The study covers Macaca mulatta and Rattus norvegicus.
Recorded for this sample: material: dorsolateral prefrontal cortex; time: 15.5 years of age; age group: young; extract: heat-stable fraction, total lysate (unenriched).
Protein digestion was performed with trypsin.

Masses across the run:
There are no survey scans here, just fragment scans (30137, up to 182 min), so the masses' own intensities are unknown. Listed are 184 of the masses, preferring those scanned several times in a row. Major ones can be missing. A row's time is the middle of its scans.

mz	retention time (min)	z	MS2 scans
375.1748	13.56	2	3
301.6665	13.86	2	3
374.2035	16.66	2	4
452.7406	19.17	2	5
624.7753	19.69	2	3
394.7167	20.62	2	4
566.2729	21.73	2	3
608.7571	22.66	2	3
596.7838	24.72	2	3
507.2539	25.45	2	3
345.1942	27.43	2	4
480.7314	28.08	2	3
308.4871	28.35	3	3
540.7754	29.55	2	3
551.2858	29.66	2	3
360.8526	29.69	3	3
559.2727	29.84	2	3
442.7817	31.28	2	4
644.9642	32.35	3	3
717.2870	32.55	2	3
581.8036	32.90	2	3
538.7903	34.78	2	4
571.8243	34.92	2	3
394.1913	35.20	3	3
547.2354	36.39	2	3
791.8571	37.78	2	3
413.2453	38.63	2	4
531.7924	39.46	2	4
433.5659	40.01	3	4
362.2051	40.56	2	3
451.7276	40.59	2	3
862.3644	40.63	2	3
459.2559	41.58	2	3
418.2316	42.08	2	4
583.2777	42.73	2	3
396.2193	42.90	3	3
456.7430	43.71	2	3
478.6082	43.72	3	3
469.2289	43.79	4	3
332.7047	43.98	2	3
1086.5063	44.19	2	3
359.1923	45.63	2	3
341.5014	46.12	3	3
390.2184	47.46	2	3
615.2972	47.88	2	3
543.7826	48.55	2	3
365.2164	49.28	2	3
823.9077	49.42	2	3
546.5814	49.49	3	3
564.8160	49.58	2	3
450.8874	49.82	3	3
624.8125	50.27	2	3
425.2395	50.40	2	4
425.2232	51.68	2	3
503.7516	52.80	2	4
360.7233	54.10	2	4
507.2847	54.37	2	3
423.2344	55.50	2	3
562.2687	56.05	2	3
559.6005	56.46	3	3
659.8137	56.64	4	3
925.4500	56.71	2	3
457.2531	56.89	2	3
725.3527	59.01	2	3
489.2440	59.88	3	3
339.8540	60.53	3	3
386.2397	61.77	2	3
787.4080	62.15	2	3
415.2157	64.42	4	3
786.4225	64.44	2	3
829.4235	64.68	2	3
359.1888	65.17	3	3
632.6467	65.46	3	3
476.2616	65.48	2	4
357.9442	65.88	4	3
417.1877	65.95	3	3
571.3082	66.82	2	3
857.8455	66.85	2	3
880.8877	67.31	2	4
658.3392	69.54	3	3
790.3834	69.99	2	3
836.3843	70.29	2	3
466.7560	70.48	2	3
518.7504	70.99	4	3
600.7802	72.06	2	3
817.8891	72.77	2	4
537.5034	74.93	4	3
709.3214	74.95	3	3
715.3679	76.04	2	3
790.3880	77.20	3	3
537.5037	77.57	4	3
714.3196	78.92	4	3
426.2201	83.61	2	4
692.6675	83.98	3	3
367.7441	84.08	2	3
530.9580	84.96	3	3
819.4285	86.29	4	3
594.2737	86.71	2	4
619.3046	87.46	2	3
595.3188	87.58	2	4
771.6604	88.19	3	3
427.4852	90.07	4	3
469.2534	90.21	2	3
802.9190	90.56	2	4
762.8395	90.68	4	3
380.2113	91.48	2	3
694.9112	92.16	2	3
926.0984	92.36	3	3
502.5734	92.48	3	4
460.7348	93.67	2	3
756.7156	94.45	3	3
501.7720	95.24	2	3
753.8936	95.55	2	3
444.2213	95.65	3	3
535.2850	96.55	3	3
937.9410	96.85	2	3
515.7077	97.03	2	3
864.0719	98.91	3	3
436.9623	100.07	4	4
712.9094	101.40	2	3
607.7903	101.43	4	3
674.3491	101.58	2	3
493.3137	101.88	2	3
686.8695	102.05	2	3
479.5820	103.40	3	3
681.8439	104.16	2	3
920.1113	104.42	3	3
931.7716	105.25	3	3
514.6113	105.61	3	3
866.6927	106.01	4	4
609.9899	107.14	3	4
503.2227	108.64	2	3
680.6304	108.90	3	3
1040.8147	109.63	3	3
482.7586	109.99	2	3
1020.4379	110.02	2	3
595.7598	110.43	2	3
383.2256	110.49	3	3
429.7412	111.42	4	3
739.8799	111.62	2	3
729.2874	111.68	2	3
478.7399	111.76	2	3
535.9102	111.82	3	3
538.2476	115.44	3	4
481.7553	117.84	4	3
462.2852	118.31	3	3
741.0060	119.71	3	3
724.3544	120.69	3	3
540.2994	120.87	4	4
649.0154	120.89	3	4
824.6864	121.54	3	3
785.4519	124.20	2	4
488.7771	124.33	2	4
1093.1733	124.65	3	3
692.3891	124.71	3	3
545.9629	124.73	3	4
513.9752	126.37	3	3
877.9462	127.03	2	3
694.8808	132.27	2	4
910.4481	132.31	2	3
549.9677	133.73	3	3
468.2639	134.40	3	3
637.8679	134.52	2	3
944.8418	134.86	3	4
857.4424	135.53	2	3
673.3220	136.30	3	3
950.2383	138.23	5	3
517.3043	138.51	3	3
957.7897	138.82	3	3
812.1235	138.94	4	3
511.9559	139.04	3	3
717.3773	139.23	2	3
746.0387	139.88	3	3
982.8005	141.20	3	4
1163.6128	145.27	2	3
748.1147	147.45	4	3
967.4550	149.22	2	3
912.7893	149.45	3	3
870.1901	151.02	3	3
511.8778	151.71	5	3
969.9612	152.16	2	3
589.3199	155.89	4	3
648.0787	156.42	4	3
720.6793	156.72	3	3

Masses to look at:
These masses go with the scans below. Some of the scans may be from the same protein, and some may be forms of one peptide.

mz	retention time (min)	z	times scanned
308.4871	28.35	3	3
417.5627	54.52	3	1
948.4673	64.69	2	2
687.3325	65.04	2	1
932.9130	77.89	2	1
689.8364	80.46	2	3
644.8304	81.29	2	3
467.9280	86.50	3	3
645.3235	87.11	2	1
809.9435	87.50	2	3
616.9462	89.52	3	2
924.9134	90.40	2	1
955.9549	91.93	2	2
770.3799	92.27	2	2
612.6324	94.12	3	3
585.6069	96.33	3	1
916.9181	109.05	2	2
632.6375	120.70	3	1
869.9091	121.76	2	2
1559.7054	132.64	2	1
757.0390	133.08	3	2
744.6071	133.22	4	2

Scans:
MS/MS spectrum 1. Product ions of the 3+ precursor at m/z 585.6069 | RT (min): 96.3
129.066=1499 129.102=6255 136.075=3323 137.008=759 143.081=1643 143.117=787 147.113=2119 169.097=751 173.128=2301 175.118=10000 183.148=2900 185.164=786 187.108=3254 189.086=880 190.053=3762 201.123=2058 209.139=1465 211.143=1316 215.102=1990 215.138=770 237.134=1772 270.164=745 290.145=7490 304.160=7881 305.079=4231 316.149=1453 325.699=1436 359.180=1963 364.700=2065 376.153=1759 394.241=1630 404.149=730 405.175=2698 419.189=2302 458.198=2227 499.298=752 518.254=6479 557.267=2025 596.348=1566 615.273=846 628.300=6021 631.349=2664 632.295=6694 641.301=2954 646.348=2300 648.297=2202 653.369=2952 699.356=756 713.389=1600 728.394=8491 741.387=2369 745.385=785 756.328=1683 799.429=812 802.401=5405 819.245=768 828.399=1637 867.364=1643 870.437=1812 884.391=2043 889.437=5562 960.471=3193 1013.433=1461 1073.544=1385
Match: ISDFGQM[Oxidation]ASGLNIDDR
Estimated confidence: 99%
From: Microtubule-associated protein (EGK_04746, G7N8T0)
What each peak is: 175.12 y1; 290.15 y2; 405.18 y3; 518.25 y4; 632.30 y5; 745.39 y6; 802.40 y7; 889.44 y8; 960.47 y9; 201.12 b2; 316.15 b3; 648.30 b6; 615.27 y5-NH3; 173.13 a2

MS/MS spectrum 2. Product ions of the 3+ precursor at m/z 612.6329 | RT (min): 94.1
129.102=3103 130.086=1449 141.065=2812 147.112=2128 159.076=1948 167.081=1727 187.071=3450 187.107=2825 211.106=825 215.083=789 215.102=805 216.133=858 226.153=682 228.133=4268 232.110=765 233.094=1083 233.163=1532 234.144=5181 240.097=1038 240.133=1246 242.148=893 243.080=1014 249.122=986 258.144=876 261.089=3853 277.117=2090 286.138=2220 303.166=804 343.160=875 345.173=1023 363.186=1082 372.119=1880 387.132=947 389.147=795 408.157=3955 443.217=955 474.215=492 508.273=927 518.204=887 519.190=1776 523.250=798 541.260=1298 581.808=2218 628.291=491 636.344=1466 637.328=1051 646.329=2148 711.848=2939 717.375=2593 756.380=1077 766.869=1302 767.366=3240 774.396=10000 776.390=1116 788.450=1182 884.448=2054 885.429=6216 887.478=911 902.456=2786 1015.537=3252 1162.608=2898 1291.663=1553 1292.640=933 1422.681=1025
Match: ADVQMEFIQGPKEESK
Estimated confidence: 99%
From: Microtubule-associated protein (EGK_04746, G7N8T0)
What each peak is: 147.11 y1; 234.14 y2; 363.19 y3; 717.38 y6; 774.40 y7; 902.46 y8; 1015.54 y9; 508.27 y9++; 1162.61 y10; 581.81 y10++; 646.33 y11++; 1422.68 y12; 711.85 y12++; 187.07 b2; 286.14 b3; 129.10 y1-H2O; 130.09 y1-NH3; 216.13 y2-H2O; 345.17 y3-H2O; 474.22 y4-H2O; 756.38 y7-H2O; 884.45 y8-H2O; 885.43 y8-NH3; 443.22 y8-NH3++; 637.33 y11-H2O++; 766.87 y13-H2O++; 767.37 y13-NH3++; 159.08 a2; 258.14 a3; 187.11 internal DV-CO; 215.10 internal DV; 226.15 internal PK; 228.13 internal VQ; 233.09 internal ME-CO; 242.15 internal IQ; 243.08 internal ME-H2O; 249.12 internal EF-CO; 261.09 internal ME; 277.12 internal EF; 343.16 internal DVQ; 389.15 internal QME; 408.16 internal MEF

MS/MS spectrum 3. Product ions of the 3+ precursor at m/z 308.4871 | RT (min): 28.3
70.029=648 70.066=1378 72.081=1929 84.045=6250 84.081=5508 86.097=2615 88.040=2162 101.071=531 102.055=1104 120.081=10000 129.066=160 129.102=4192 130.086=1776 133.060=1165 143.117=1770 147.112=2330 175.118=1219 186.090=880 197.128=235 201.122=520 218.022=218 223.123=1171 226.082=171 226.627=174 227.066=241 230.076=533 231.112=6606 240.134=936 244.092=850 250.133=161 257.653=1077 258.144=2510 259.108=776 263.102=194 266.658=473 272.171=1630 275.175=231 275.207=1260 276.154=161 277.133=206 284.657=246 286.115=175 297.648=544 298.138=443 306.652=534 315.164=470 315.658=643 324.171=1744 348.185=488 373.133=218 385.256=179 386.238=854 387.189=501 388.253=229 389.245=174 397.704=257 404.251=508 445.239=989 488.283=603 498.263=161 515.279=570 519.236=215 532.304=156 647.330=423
Match: EFDQEKK
Estimated confidence: 99%
From: Microtubule-associated protein (EGK_04746, G7N8T0)
What each peak is: 147.11 y1; 275.21 y2; 404.25 y3; 532.30 y4; 266.66 y4++; 647.33 y5; 324.17 y5++; 397.70 y6++; 129.10 y1-H2O; 130.09 y1-NH3; 386.24 y3-H2O; 515.28 y4-NH3; 257.65 y4-H2O++; 258.14 y4-NH3++; 315.16 y5-H2O++; 315.66 y5-NH3++; 259.11 b2-H2O; 102.06 a1; 373.13 internal DQE; 84.05 E-H2O immonium; 84.08 K-NH3 immonium; 88.04 D immonium; 101.07 Q immonium; 120.08 F immonium

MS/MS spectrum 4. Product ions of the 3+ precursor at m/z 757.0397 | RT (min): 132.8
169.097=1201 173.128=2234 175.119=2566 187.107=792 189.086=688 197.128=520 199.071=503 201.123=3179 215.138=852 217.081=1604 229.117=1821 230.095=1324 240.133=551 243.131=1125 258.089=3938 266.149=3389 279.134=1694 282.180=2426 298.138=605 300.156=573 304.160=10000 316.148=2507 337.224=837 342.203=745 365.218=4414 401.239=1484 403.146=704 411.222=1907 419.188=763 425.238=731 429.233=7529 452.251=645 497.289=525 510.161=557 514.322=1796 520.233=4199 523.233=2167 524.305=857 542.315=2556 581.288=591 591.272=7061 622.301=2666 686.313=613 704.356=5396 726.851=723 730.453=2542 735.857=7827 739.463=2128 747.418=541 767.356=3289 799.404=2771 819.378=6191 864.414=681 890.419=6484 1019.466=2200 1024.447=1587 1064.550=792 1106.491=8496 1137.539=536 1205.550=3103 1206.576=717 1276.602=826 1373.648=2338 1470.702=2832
Match: LSVEIPC[Carbamidomethyl]PPAVSEADLATDER
Estimated confidence: 99%
From: Microtubule-associated protein (EGK_04746, G7N8T0)
What each peak is: 175.12 y1; 304.16 y2; 419.19 y3; 520.23 y4; 591.27 y5; 704.36 y6; 819.38 y7; 890.42 y8; 1019.47 y9; 1106.49 y10; 1205.55 y11; 1276.60 y12; 1373.65 y13; 1470.70 y14; 735.86 y14++; 201.12 b2; 429.23 b4; 542.32 b5; 799.40 b7; 1064.55 b10; 726.85 y14-H2O++; 282.18 b3-H2O; 411.22 b4-H2O; 524.31 b5-H2O; 173.13 a2; 401.24 a4; 514.32 a5; 169.10 internal PA; 187.11 internal SV; 189.09 internal SE-CO; 199.07 internal SE-H2O; 215.14 internal EI-CO; 217.08 internal SE; 229.12 internal VE; 230.10 internal PC[Carbamidomethyl]-CO; 243.13 internal EI; 258.09 internal PC[Carbamidomethyl]; 266.15 internal PPA; 298.14 internal SVE-H2O; 300.16 internal ADL; 316.15 internal SVE; 342.20 internal VEI; 365.22 internal PPAV; 403.15 internal SEAD; 452.25 internal PPAVS; 523.23 internal PC[Carbamidomethyl]PPA; 581.29 internal PPAVSE; 622.30 internal PC[Carbamidomethyl]PPAV

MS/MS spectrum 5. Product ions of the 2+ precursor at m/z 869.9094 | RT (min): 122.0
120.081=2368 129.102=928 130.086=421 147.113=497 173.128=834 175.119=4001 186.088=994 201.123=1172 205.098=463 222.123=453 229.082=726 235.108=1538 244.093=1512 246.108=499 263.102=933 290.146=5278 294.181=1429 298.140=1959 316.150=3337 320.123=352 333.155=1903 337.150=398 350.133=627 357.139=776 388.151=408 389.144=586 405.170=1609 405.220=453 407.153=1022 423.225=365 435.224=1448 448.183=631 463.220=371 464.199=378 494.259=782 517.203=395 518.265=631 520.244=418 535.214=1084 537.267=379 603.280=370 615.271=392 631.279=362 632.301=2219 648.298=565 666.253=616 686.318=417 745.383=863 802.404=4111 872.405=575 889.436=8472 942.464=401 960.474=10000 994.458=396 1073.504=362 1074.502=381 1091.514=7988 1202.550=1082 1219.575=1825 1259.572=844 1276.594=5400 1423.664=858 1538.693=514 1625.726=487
Compared with scan 1, this peptide measures about 15.99 Da lighter. Recurring here: scan 1's y1, y2, y3, y5, y6, y7, y8 and y9.
Match: ISDFGQMASGLNIDDR
Estimated confidence: 99%
From: Microtubule-associated protein (EGK_04746, G7N8T0)
What each peak is: 175.12 y1; 290.15 y2; 405.17 y3; 632.30 y5; 745.38 y6; 802.40 y7; 889.44 y8; 960.47 y9; 1091.51 y10; 1219.58 y11; 1276.59 y12; 1423.66 y13; 1538.69 y14; 1625.73 y15; 201.12 b2; 316.15 b3; 463.22 b4; 520.24 b5; 648.30 b6; 388.15 y3-NH3; 615.27 y5-NH3; 872.41 y8-NH3; 942.46 y9-H2O; 1073.50 y10-H2O; 1202.55 y11-NH3; 1259.57 y12-NH3; 298.14 b3-H2O; 173.13 a2; 435.22 a4; 186.09 internal GQ; 205.10 internal FG; 235.11 internal DF-CO; 263.10 internal DF; 320.12 internal DFG; 333.16 internal FGQ; 350.13 internal SDF; 407.15 internal SDFG; 448.18 internal DFGQ; 464.20 internal FGQM; 120.08 F immonium; 1074.50 y10-H2O iso1

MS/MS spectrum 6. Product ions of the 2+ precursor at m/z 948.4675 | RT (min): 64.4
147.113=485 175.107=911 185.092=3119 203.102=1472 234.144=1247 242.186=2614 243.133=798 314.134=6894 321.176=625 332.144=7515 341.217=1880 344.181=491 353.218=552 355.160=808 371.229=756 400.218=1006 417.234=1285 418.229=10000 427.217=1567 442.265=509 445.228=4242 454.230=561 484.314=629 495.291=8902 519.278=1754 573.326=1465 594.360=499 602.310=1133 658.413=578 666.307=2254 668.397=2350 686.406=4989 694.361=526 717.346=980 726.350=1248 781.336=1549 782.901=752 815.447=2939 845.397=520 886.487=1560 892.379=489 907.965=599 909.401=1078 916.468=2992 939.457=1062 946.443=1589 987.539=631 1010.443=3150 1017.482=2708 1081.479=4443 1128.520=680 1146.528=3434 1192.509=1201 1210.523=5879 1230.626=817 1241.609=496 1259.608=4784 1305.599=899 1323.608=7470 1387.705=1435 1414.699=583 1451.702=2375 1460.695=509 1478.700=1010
Match: TTELKLEATQDM[Oxidation]TPSSK
Estimated confidence: 99%
From: Microtubule-associated protein (EGK_04746, G7N8T0)
What each peak is: 147.11 y1; 234.14 y2; 321.18 y3; 418.23 y4; 519.28 y5; 666.31 y6; 781.34 y7; 909.40 y8; 1010.44 y9; 1081.48 y10; 1210.52 y11; 1323.61 y12; 1451.70 y13; 726.35 y13++; 782.90 y14++; 203.10 b2; 332.14 b3; 445.23 b4; 573.33 b5; 686.41 b6; 815.45 b7; 886.49 b8; 987.54 b9; 1230.63 b11; 1478.70 b13; 400.22 y4-H2O; 602.31 y6-CH4SO; 845.40 y8-CH4SO; 946.44 y9-CH4SO; 1017.48 y10-CH4SO; 1146.53 y11-CH4SO; 1192.51 y11-H2O; 1259.61 y12-CH4SO; 1305.60 y12-H2O; 1387.71 y13-CH4SO; 717.35 y13-H2O++; 185.09 b2-H2O; 314.13 b3-H2O; 427.22 b4-H2O; 668.40 b6-H2O; 1414.70 b13-CH4SO; 1460.70 b13-H2O; 175.11 a2; 417.23 a4; 658.41 a6; 916.47 parent-CH4SO++; 939.46 parent-H2O++; 242.19 internal LK; 243.13 internal EL; 344.18 internal TEL; 353.22 internal ELK-H2O; 371.23 internal ELK; 442.27 internal KLEA; 484.31 internal ELKL

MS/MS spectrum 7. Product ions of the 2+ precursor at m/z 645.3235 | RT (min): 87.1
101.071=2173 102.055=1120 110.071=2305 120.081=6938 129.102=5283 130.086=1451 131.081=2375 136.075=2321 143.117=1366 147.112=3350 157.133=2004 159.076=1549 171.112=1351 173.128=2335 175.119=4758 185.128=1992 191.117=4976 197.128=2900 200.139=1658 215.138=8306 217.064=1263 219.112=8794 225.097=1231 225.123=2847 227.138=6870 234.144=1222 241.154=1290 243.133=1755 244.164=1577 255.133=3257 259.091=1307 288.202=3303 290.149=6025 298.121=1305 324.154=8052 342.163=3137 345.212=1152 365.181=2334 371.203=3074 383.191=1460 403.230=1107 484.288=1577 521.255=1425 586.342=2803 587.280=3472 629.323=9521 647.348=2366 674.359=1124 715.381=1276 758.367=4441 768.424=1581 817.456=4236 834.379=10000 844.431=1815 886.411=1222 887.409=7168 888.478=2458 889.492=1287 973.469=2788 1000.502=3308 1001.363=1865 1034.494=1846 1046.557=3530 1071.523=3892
Match: FAALEQ[Deamidated]PEVER
Estimated confidence: 99%
From: Microtubule-associated protein (EGK_04746, G7N8T0)
What each peak is: 175.12 y1; 629.32 y5; 1000.50 y8; 1071.52 y9; 219.11 b2; 290.15 b3; 403.23 b4; 758.37 b7; 887.41 b8; 191.12 a2; 102.06 E immonium; 120.08 F immonium

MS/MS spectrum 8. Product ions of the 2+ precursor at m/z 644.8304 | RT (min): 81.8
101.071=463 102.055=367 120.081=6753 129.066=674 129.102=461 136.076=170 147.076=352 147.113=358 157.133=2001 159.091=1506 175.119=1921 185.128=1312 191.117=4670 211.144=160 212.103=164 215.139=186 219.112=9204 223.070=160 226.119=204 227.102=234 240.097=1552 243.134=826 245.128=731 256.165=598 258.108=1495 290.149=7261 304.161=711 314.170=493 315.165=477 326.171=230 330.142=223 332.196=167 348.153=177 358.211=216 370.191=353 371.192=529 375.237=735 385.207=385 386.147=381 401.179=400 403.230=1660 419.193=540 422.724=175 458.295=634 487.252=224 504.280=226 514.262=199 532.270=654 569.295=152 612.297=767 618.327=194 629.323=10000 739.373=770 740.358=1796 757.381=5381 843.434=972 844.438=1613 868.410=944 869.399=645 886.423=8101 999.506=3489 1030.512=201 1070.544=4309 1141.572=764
Against scan 7, this peptide measures about 0.99 Da lighter. Recurring here: that scan's b2, b3, b4, y1 and y5. Shifted by that mass: scan 7's b7 to 757.38, b8 to 886.42, y8 to 999.51, y9 to 1070.54.
Match: FAALEQPEVER
Estimated confidence: 99%
From: Microtubule-associated protein (EGK_04746, G7N8T0)
What each peak is: 175.12 y1; 304.16 y2; 629.32 y5; 315.17 y5++; 999.51 y8; 1070.54 y9; 1141.57 y10; 219.11 b2; 290.15 b3; 403.23 b4; 532.27 b5; 757.38 b7; 886.42 b8; 612.30 y5-NH3; 370.19 y6-H2O++; 514.26 b5-H2O; 739.37 b7-H2O; 740.36 b7-NH3; 868.41 b8-H2O; 869.40 b8-NH3; 191.12 a2; 375.24 a4; 504.28 a5; 157.13 internal AL-CO; 185.13 internal AL; 215.14 internal LE-CO; 226.12 internal QP; 227.10 internal PE; 240.10 internal EQ-H2O; 243.13 internal LE; 256.17 internal AAL; 258.11 internal EQ; 314.17 internal ALE; 326.17 internal PEV; 371.19 internal LEQ; 385.21 internal AALE; 101.07 Q immonium; 102.06 E immonium; 120.08 F immonium

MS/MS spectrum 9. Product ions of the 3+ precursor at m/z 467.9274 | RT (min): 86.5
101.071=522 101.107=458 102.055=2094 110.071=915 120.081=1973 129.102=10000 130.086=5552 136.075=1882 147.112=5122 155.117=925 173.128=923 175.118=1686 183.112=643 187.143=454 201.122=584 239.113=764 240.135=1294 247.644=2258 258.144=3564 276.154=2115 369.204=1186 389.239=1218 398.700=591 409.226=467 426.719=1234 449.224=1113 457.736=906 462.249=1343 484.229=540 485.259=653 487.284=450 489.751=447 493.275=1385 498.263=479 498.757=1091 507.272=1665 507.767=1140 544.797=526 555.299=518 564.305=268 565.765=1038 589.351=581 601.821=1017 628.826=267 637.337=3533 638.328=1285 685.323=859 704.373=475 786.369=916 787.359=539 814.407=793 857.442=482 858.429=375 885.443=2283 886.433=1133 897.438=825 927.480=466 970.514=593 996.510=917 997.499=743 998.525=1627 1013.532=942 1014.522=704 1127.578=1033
Match: KANDRLDTVIEK
Estimated confidence: 99%
From: Microtubule-associated protein (EGK_04746, G7N8T0)
What each peak is: 147.11 y1; 276.15 y2; 389.24 y3; 589.35 y5; 704.37 y6; 487.28 y8++; 544.80 y9++; 601.82 y10++; 637.34 y11++; 457.74 b8++; 1013.53 b9; 507.27 b9++; 129.10 y1-H2O; 130.09 y1-NH3; 258.14 y2-H2O; 628.83 y11-NH3++; 183.11 b2-NH3; 398.70 b7-NH3++; 897.44 b8-NH3; 449.22 b8-NH3++; 996.51 b9-NH3; 498.26 b9-H2O++; 498.76 b9-NH3++; 555.30 b10-NH3++; 101.11 a1; 462.25 parent-NH3+++; 173.13 internal TV-CO; 201.12 internal TV; 102.06 E immonium

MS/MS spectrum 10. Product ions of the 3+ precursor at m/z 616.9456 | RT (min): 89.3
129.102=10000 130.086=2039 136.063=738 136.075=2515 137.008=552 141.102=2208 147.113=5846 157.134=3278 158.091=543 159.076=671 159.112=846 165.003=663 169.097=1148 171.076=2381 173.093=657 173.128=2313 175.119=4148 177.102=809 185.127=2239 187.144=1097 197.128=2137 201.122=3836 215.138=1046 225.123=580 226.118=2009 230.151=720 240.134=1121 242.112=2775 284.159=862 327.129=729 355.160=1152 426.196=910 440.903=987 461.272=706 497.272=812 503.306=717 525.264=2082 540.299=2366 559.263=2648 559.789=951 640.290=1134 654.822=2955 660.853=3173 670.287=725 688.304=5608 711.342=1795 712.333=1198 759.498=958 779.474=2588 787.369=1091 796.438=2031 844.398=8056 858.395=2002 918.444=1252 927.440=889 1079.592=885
Match: APQEVDAFM[Oxidation]GVESGHMK
Estimated confidence: 99%
From: Microtubule-associated protein (EGK_04746, G7N8T0)
What each peak is: 147.11 y1; 559.26 y5; 688.30 y6; 787.37 y7; 844.40 y8; 169.10 b2; 426.20 b4; 525.26 b5; 640.29 b6; 858.40 b8; 129.10 y1-H2O; 130.09 y1-NH3; 670.29 y6-H2O; 141.10 a2; 497.27 a5; 355.16 internal PQE

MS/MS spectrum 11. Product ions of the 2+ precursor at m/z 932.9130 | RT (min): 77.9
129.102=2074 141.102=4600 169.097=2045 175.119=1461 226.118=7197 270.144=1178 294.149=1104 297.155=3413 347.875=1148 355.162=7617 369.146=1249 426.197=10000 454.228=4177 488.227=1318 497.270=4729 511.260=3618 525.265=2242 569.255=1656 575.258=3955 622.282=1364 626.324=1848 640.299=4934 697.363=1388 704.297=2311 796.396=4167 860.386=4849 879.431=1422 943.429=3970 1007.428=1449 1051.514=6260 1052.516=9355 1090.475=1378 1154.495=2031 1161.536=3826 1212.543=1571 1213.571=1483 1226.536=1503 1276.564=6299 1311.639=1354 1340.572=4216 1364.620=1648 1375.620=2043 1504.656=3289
Compared with scan 10, this peptide measures about 16.00 Da heavier. Recurring here: that scan's b2, b4, b5 and b6. Moved by the same mass: scan 10's y5 to 575.26, y6 to 704.30, y8 to 860.39.
Match: APQEVDAFM[Oxidation]GVESGHM[Oxidation]K
Estimated confidence: 99%
From: Microtubule-associated protein (EGK_04746, G7N8T0)
What each peak is: 294.15 y2; 488.23 y4; 575.26 y5; 704.30 y6; 860.39 y8; 1007.43 y9; 1154.50 y10; 1340.57 y12; 169.10 b2; 297.16 b3; 426.20 b4; 525.27 b5; 640.30 b6; 1161.54 b11; 129.10 y1-H2O; 511.26 y5-CH4SO; 796.40 y8-CH4SO; 943.43 y9-CH4SO; 1276.56 y12-CH4SO; 1375.62 y13-CH4SO; 622.28 b6-H2O; 141.10 a2; 497.27 a5; 355.16 internal PQE; 454.23 internal PQEV; 569.26 internal PQEVD

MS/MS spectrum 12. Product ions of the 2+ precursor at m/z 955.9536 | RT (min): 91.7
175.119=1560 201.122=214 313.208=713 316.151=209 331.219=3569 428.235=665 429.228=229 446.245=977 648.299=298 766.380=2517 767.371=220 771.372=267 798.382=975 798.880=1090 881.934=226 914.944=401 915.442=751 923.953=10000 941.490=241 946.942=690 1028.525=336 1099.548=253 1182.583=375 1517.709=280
Against scan 1, the neutral mass is about 156.09 Da heavier. Shared peaks include scan 1's b2, b3, b6 and y1. Shifted by that mass: scan 1's y2 to 446.25 (y3 here).
Match: ISDFGQM[Oxidation]ASGLNIDDRR
Estimated confidence: 90%
From: Microtubule-associated protein (EGK_04746, G7N8T0)
What each peak is: 175.12 y1; 331.22 y2; 446.25 y3; 798.38 y14++; 201.12 b2; 316.15 b3; 648.30 b6; 313.21 y2-H2O; 428.24 y3-H2O; 771.37 y6-NH3; 941.49 y8-NH3; 1099.55 y10-NH3; 766.38 y14-CH4SO++; 923.95 parent-CH4SO++; 946.94 parent-H2O++; 798.88 y14++ iso1

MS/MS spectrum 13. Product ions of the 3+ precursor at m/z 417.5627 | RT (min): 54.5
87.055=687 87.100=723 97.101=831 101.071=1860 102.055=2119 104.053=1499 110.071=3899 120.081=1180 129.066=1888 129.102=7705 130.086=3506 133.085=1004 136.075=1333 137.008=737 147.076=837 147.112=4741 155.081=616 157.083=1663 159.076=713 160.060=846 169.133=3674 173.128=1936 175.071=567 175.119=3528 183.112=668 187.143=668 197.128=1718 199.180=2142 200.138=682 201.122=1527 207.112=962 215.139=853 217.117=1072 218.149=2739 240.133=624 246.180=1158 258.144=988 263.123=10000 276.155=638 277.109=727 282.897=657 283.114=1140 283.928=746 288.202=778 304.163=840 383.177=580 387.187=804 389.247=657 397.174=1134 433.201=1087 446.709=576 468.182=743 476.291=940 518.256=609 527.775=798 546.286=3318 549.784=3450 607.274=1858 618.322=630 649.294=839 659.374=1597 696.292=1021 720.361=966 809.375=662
Match: PVTDENHVIVK
Estimated confidence: 99%
From: Microtubule-associated protein (EGK_04746, G7N8T0)
What each peak is: 147.11 y1; 246.18 y2; 527.78 y9++; 197.13 b2; 397.17 b7++; 446.71 b8++; 129.10 y1-H2O; 130.09 y1-NH3; 169.13 a2; 87.06 N immonium; 102.06 E immonium; 110.07 H immonium

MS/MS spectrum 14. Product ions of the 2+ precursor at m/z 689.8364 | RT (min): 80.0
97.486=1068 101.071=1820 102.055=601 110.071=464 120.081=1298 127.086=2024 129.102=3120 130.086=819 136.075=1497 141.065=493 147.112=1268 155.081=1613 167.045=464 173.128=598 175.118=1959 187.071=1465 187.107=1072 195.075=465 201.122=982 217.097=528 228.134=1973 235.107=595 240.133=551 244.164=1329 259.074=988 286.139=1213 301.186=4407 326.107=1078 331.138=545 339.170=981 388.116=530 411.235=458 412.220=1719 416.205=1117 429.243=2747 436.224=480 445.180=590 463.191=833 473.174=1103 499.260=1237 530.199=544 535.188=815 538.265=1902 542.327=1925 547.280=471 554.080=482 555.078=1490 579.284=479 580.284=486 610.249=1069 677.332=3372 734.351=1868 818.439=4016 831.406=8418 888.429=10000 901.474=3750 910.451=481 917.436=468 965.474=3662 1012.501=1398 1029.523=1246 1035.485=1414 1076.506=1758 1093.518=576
Relative to scan 2, the neutral mass is about 457.22 Da lighter. The peaks in common include that scan's b2, b3 and y1. Moved by the same mass: that scan's y12 to 965.47 (y8 here).
Match: ADVQM[Oxidation]EFIQGPK
Estimated confidence: 99%
From: Microtubule-associated protein (EGK_04746, G7N8T0)
What each peak is: 147.11 y1; 244.16 y2; 301.19 y3; 429.24 y4; 542.33 y5; 818.44 y7; 965.47 y8; 1093.52 y9; 187.07 b2; 286.14 b3; 129.10 y1-H2O; 130.09 y1-NH3; 411.24 y4-H2O; 412.22 y4-NH3; 901.47 y8-CH4SO; 1076.51 y9-NH3; 538.27 y9-H2O++; 101.07 Q immonium; 102.06 E immonium; 120.08 F immonium

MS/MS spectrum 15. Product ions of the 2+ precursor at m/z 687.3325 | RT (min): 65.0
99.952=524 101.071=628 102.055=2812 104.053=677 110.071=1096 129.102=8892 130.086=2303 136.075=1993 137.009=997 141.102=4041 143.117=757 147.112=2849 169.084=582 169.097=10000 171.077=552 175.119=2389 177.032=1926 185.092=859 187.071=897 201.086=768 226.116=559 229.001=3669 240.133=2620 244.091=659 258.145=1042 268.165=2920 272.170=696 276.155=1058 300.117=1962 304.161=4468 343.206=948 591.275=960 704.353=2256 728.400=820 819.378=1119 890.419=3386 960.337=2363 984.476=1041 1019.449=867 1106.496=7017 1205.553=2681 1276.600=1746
Relative to scan 4, the neutral mass is about 895.45 Da lighter. Recurring here: scan 4's y2, y5, y6, y7, y8, y10, y11 and y12.
Match: PAVSEADLATDER
Estimated confidence: 99%
From: Microtubule-associated protein (EGK_04746, G7N8T0)
What each peak is: 175.12 y1; 304.16 y2; 591.28 y5; 704.35 y6; 819.38 y7; 890.42 y8; 1106.50 y10; 1205.55 y11; 1276.60 y12; 169.10 b2; 268.17 b3; 141.10 a2; 187.07 internal AD; 201.09 internal EA; 240.13 internal AVS-H2O; 258.15 internal AVS; 102.06 E immonium

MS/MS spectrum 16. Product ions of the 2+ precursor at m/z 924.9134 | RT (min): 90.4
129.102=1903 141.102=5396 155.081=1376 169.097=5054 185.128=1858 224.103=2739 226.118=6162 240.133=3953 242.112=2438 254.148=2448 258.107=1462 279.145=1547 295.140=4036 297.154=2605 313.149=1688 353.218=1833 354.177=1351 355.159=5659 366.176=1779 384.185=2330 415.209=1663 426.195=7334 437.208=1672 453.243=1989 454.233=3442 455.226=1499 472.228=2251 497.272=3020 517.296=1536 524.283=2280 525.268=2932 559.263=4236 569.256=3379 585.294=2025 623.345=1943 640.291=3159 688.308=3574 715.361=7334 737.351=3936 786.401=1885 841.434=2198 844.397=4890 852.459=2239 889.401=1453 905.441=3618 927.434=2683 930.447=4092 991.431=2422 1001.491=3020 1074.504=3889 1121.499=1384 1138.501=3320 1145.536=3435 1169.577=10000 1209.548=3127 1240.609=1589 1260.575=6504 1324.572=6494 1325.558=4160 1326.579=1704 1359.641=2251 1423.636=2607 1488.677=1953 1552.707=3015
Same neutral mass as scan 10, in a different charge state. Recurring here: that scan's b2, b4, b5, b6, y5, y6 and y8.
Match: APQEVDAFM[Oxidation]GVESGHMK
Estimated confidence: 99%
From: Microtubule-associated protein (EGK_04746, G7N8T0)
What each peak is: 415.21 y3; 472.23 y4; 559.26 y5; 688.31 y6; 844.40 y8; 991.43 y9; 1138.50 y10; 1209.55 y11; 1324.57 y12; 1423.64 y13; 1552.71 y14; 889.40 y16++; 169.10 b2; 297.15 b3; 426.20 b4; 525.27 b5; 640.29 b6; 129.10 y1-H2O; 927.43 y9-CH4SO; 1074.50 y10-CH4SO; 1145.54 y11-CH4SO; 1359.64 y13-CH4SO; 1488.68 y14-CH4SO; 279.15 b3-H2O; 141.10 a2; 497.27 a5; 355.16 internal PQE; 569.26 internal PQEVD
Likely interfering peptide: LASVPAGGAVAVSAAPGSAAPAAGSAPAAAEEK (3+, m/z 925.48): 185.13 b2; 715.36 y7; 786.40 y8; 930.45 y10; 1001.49 y11; 1169.58 y13; 1240.61 y14

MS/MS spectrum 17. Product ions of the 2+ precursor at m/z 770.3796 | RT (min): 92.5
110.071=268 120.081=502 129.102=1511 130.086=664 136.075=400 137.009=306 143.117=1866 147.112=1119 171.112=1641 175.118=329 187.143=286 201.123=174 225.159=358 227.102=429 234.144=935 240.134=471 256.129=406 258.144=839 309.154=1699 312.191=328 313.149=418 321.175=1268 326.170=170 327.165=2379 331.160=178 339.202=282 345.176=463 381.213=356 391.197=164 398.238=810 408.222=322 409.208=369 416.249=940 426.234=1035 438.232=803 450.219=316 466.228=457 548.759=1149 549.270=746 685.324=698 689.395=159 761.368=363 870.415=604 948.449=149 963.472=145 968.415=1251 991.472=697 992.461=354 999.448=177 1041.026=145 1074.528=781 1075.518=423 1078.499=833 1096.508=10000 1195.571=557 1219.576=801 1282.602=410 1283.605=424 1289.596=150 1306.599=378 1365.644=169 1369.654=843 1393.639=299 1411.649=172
Match: GLSSVPEVAEVESSK with a sodium ion in place of a proton (+21.982 Da); the site is not settled
Estimated confidence: 90%
From: Microtubule-associated protein (EGK_04746, G7N8T0)
What each peak is: 147.11 y1; 234.14 y2; 321.18 y3; 450.22 y4; 999.45 y9; 1096.51 y10; 548.76 y10++; 1195.57 y11; 1282.60 y12; 685.32 y13++; 171.11 b2; 258.14 b3; 345.18 b4; 991.47 b10; 1219.58 b12; 1306.60 b13; 1393.64 b14; 129.10 y1-H2O; 130.09 y1-NH3; 1078.50 y10-H2O; 240.13 b3-H2O; 327.17 b4-H2O; 426.23 b5-H2O; 143.12 a2; 963.47 a10; 1365.64 a14; 761.37 parent-H2O++; 201.12 internal LS; 1283.61 y12 iso1

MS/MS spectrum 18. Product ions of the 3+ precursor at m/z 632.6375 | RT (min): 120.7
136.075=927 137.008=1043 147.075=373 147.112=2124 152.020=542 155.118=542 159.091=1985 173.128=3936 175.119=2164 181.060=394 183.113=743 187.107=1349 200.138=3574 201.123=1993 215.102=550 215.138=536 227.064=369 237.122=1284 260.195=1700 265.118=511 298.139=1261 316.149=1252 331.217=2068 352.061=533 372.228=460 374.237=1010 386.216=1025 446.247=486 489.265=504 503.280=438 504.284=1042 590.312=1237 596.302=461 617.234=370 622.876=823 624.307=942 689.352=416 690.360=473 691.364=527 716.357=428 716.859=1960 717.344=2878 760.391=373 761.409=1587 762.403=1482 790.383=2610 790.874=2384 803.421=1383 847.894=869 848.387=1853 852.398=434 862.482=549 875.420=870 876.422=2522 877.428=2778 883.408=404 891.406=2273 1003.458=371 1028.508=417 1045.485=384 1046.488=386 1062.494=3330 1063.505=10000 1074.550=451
Match: ISDFGQMASGLNIDDRR picked at isotope +1
Estimated confidence: 55%
Other possibilities: ISDFGQ[Deamidated]MASGLNIDDRR (20%); something unlisted (25%)
From: Microtubule-associated protein (EGK_04746, G7N8T0), if the peptide is right
What each peak is (top candidate): 175.12 y1; 331.22 y2; 446.25 y3; 624.31 y11++; 716.86 y13++; 790.38 y14++; 847.89 y15++; 891.41 y16++; 201.12 b2; 316.15 b3; 1028.51 y9-NH3; 183.11 b2-H2O; 298.14 b3-H2O; 852.40 b16-NH3++; 173.13 a2

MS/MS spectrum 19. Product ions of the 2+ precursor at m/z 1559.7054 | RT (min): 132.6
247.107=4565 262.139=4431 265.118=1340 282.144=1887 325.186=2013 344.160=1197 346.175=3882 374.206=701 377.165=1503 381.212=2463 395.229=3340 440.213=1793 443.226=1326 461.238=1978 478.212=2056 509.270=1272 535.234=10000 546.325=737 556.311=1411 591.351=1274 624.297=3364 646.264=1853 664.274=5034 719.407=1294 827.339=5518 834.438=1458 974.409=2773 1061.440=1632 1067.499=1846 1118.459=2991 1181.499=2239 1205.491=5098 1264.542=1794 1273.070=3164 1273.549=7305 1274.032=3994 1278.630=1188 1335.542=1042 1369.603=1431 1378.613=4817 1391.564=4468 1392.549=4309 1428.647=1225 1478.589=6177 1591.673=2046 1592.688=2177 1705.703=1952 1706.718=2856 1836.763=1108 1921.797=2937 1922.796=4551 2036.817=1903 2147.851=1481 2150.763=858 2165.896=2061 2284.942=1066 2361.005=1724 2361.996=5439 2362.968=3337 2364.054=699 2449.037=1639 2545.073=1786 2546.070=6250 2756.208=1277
Match: YTVPLPSPVQDSENLSGESGSFYEGTDDK
Estimated confidence: 99%
From: Microtubule-associated protein (EGK_04746, G7N8T0)
What each peak is: 262.14 y2; 377.17 y3; 478.21 y4; 535.23 y5; 664.27 y6; 827.34 y7; 974.41 y8; 1061.44 y9; 1118.46 y10; 1205.49 y11; 1391.56 y13; 1478.59 y14; 1591.67 y15; 1705.70 y16; 1921.80 y18; 2036.82 y19; 2361.01 y22; 2545.07 y24; 265.12 b2; 461.24 b4; 646.26 y6-H2O; 2147.85 y20-NH3; 1264.54 y24-NH3++; 1369.60 y26-NH3++; 247.11 b2-H2O; 346.18 b3-H2O; 443.23 b4-H2O; 556.31 b5-H2O; 282.14 internal PSP; 325.19 internal PVQ; 381.21 internal PSPV; 395.23 internal PLPS; 440.21 internal PVQD; 509.27 internal PSPVQ; 591.35 internal PLPSPV; 624.30 internal PSPVQD; 1592.69 y15 iso1; 1706.72 y16 iso1; 1922.80 y18 iso1

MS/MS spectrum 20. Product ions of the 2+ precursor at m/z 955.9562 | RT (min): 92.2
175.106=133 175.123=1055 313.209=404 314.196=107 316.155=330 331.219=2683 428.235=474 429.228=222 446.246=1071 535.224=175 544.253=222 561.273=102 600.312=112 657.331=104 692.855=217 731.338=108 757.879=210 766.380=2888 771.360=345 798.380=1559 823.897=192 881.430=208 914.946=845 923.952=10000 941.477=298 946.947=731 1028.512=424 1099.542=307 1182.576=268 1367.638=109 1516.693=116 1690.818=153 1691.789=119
The same precursor as scan 12. Shared peaks include scan 12's y2, y3 and y14++.
Match: ISDFGQM[Oxidation]ASGLNIDDRR
Estimated confidence: 90%
From: Microtubule-associated protein (EGK_04746, G7N8T0)
What each peak is: 331.22 y2; 446.25 y3; 561.27 y4; 798.38 y14++; 313.21 y2-H2O; 314.20 y2-NH3; 428.24 y3-H2O; 657.33 y5-NH3; 941.48 y8-NH3; 1028.51 y9-NH3; 1099.54 y10-NH3; 766.38 y14-CH4SO++; 731.34 b7-CH4SO; 1516.69 b15-CH4SO; 923.95 parent-CH4SO++; 946.95 parent-H2O++

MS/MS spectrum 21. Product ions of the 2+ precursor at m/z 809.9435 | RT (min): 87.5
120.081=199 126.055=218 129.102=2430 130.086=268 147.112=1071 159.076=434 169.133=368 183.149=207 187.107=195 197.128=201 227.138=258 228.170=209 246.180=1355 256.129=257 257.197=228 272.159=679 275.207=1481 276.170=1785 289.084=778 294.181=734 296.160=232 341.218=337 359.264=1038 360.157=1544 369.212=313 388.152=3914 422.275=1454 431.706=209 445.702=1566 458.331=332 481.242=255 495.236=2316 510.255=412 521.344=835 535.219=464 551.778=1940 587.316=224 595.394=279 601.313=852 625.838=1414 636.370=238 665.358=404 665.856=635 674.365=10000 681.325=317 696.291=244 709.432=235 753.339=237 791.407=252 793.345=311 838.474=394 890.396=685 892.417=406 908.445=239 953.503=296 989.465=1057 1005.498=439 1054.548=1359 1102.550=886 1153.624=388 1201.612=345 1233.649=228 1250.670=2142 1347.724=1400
Match: TGLPPVTDENHVIVK
Estimated confidence: 99%
From: Microtubule-associated protein (EGK_04746, G7N8T0)
What each peak is: 147.11 y1; 246.18 y2; 359.26 y3; 458.33 y4; 595.39 y5; 709.43 y6; 838.47 y7; 953.50 y8; 1054.55 y9; 1153.62 y10; 1250.67 y11; 625.84 y11++; 1347.72 y12; 674.37 y12++; 159.08 b2; 272.16 b3; 369.21 b4; 129.10 y1-H2O; 130.09 y1-NH3; 228.17 y2-H2O; 1233.65 y11-NH3; 665.36 y12-H2O++; 665.86 y12-NH3++; 341.22 a4; 169.13 internal PV-CO; 197.13 internal PV; 294.18 internal PPV; 510.26 internal PPVTD

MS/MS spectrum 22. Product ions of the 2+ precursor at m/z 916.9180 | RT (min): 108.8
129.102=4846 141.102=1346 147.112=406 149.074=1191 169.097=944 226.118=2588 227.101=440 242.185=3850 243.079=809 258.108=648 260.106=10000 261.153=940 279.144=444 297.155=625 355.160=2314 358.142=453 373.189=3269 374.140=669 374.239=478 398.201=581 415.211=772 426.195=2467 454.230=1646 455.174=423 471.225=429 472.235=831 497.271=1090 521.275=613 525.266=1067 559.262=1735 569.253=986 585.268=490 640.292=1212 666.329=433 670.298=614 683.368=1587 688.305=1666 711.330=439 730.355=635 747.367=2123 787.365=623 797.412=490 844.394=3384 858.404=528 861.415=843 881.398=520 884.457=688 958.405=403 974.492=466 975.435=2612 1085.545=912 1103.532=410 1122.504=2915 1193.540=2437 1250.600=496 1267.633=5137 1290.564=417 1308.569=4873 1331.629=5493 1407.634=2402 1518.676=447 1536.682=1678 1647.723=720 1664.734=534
Compared with scan 16, the neutral mass is about 15.99 Da lighter. The peaks in common include that scan's b4, b5, b6, y3, y4, y5, y6 and y8. Shifted by that mass: scan 16's y9 to 975.44, y10 to 1122.50, y11 to 1193.54, y12 to 1308.57, y13 to 1407.63.
Match: APQEVDAFMGVESGHMK
Estimated confidence: 99%
From: Microtubule-associated protein (EGK_04746, G7N8T0)
What each peak is: 147.11 y1; 415.21 y3; 472.24 y4; 559.26 y5; 688.31 y6; 844.39 y8; 975.44 y9; 1122.50 y10; 1193.54 y11; 1308.57 y12; 1407.63 y13; 1536.68 y14; 1664.73 y15; 881.40 y16++; 169.10 b2; 297.16 b3; 426.20 b4; 525.27 b5; 640.29 b6; 711.33 b7; 858.40 b8; 129.10 y1-H2O; 670.30 y6-H2O; 958.41 y9-NH3; 1290.56 y12-H2O; 1518.68 y14-H2O; 1647.72 y15-NH3; 279.14 b3-H2O; 141.10 a2; 398.20 a4; 497.27 a5; 226.12 internal PQ; 258.11 internal QE; 355.16 internal PQE; 454.23 internal PQEV; 569.25 internal PQEVD
Likely interfering peptide: MQLKPMEINPEM[Oxidation]LNK (2+, m/z 916.46): 260.11 b2; 261.15 y2; 373.19 b3; 374.24 y3; 521.28 y4; 747.37 y6; 861.42 y7; 974.49 y8; 1085.55 b9; 1103.53 y9; 1331.63 y11

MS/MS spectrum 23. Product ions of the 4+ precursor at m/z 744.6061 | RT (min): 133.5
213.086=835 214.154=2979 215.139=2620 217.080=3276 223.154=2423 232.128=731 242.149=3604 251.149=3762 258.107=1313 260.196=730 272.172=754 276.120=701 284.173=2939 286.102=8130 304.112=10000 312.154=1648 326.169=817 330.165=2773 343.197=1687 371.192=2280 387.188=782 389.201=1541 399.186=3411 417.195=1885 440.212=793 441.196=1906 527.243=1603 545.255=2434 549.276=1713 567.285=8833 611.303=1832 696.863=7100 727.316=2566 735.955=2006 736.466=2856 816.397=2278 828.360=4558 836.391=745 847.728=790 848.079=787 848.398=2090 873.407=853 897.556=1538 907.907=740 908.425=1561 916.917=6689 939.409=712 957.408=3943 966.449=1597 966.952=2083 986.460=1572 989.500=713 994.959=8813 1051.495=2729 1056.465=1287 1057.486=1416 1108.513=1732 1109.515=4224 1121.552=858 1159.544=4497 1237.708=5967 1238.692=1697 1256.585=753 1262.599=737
Match: SDTLQITDLGVSGAREEFVETC[Carbamidomethyl]PGEHK
Estimated confidence: 99%
From: Microtubule-associated protein (EGK_04746, G7N8T0)
What each peak is: 284.17 y2; 567.29 y5; 727.32 y6; 828.36 y7; 957.41 y8; 1056.47 y9; 873.41 y15++; 916.92 y16++; 966.45 y17++; 994.96 y18++; 1051.50 y19++; 1159.54 y21++; 304.11 b3; 417.20 b4; 545.26 b5; 549.28 y5-H2O; 939.41 y8-H2O; 836.39 y14-NH3++; 907.91 y16-H2O++; 986.46 y18-NH3++; 286.10 b3-H2O; 399.19 b4-H2O; 527.24 b5-H2O; 276.12 a3; 389.20 a4; 214.15 internal LQ-CO; 215.14 internal TL; 217.08 internal DT; 242.15 internal LQ; 312.15 internal DTL-H2O; 330.17 internal DTL; 343.20 internal TLQ; 387.19 internal TDLG; 966.95 y17++ iso1

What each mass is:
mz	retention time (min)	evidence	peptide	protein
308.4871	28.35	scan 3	EFDQEKK	Microtubule-associated protein (G7N8T0)
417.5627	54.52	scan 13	PVTDENHVIVK	Microtubule-associated protein (G7N8T0)
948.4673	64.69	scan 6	TTELKLEATQDM[Oxidation]TPSSK	Microtubule-associated protein (G7N8T0)
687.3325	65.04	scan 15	PAVSEADLATDER	Microtubule-associated protein (G7N8T0)
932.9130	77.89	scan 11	APQEVDAFM[Oxidation]GVESGHM[Oxidation]K	Microtubule-associated protein (G7N8T0)
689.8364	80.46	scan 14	ADVQM[Oxidation]EFIQGPK	Microtubule-associated protein (G7N8T0)
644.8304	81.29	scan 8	FAALEQPEVER	Microtubule-associated protein (G7N8T0)
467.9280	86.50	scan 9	KANDRLDTVIEK	Microtubule-associated protein (G7N8T0)
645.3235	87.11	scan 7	FAALEQ[Deamidated]PEVER	Microtubule-associated protein (G7N8T0)
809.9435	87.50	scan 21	TGLPPVTDENHVIVK	Microtubule-associated protein (G7N8T0)
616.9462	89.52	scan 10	APQEVDAFM[Oxidation]GVESGHMK	Microtubule-associated protein (G7N8T0)
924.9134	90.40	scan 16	APQEVDAFM[Oxidation]GVESGHMK	Microtubule-associated protein (G7N8T0)
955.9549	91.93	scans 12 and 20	ISDFGQM[Oxidation]ASGLNIDDRR	Microtubule-associated protein (G7N8T0)
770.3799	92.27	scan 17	GLSSVPEVAEVESSK + a sodium ion in place of a proton (+21.982 Da) (site open)	Microtubule-associated protein (G7N8T0)
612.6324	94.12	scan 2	ADVQMEFIQGPKEESK	Microtubule-associated protein (G7N8T0)
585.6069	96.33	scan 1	ISDFGQM[Oxidation]ASGLNIDDR	Microtubule-associated protein (G7N8T0)
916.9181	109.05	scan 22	APQEVDAFMGVESGHMK	Microtubule-associated protein (G7N8T0)
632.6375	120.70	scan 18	ISDFGQMASGLNIDDRR picked at isotope +1 (uncertain)	Microtubule-associated protein (G7N8T0), if the peptide is right
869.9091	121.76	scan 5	ISDFGQMASGLNIDDR	Microtubule-associated protein (G7N8T0)
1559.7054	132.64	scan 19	YTVPLPSPVQDSENLSGESGSFYEGTDDK	Microtubule-associated protein (G7N8T0)
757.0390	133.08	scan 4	LSVEIPC[Carbamidomethyl]PPAVSEADLATDER	Microtubule-associated protein (G7N8T0)
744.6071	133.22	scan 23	SDTLQITDLGVSGAREEFVETC[Carbamidomethyl]PGEHK	Microtubule-associated protein (G7N8T0)

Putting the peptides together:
- Scans 1, 2, 3, 4, 5, 6, 7, 8, 9, 10, 11, 12, 13, 14, 15, 16, 17, 19, 20, 21, 22 and 23: 16 peptides of Microtubule-associated protein (EGK_04746, G7N8T0). These scans cover residues 845-859, 875-903, 949-966, 1018-1032, 1050-1100, 1169-1205, 1252-1278 and 1311-1321 of its 1827 residues. Scan 18 may belong here too.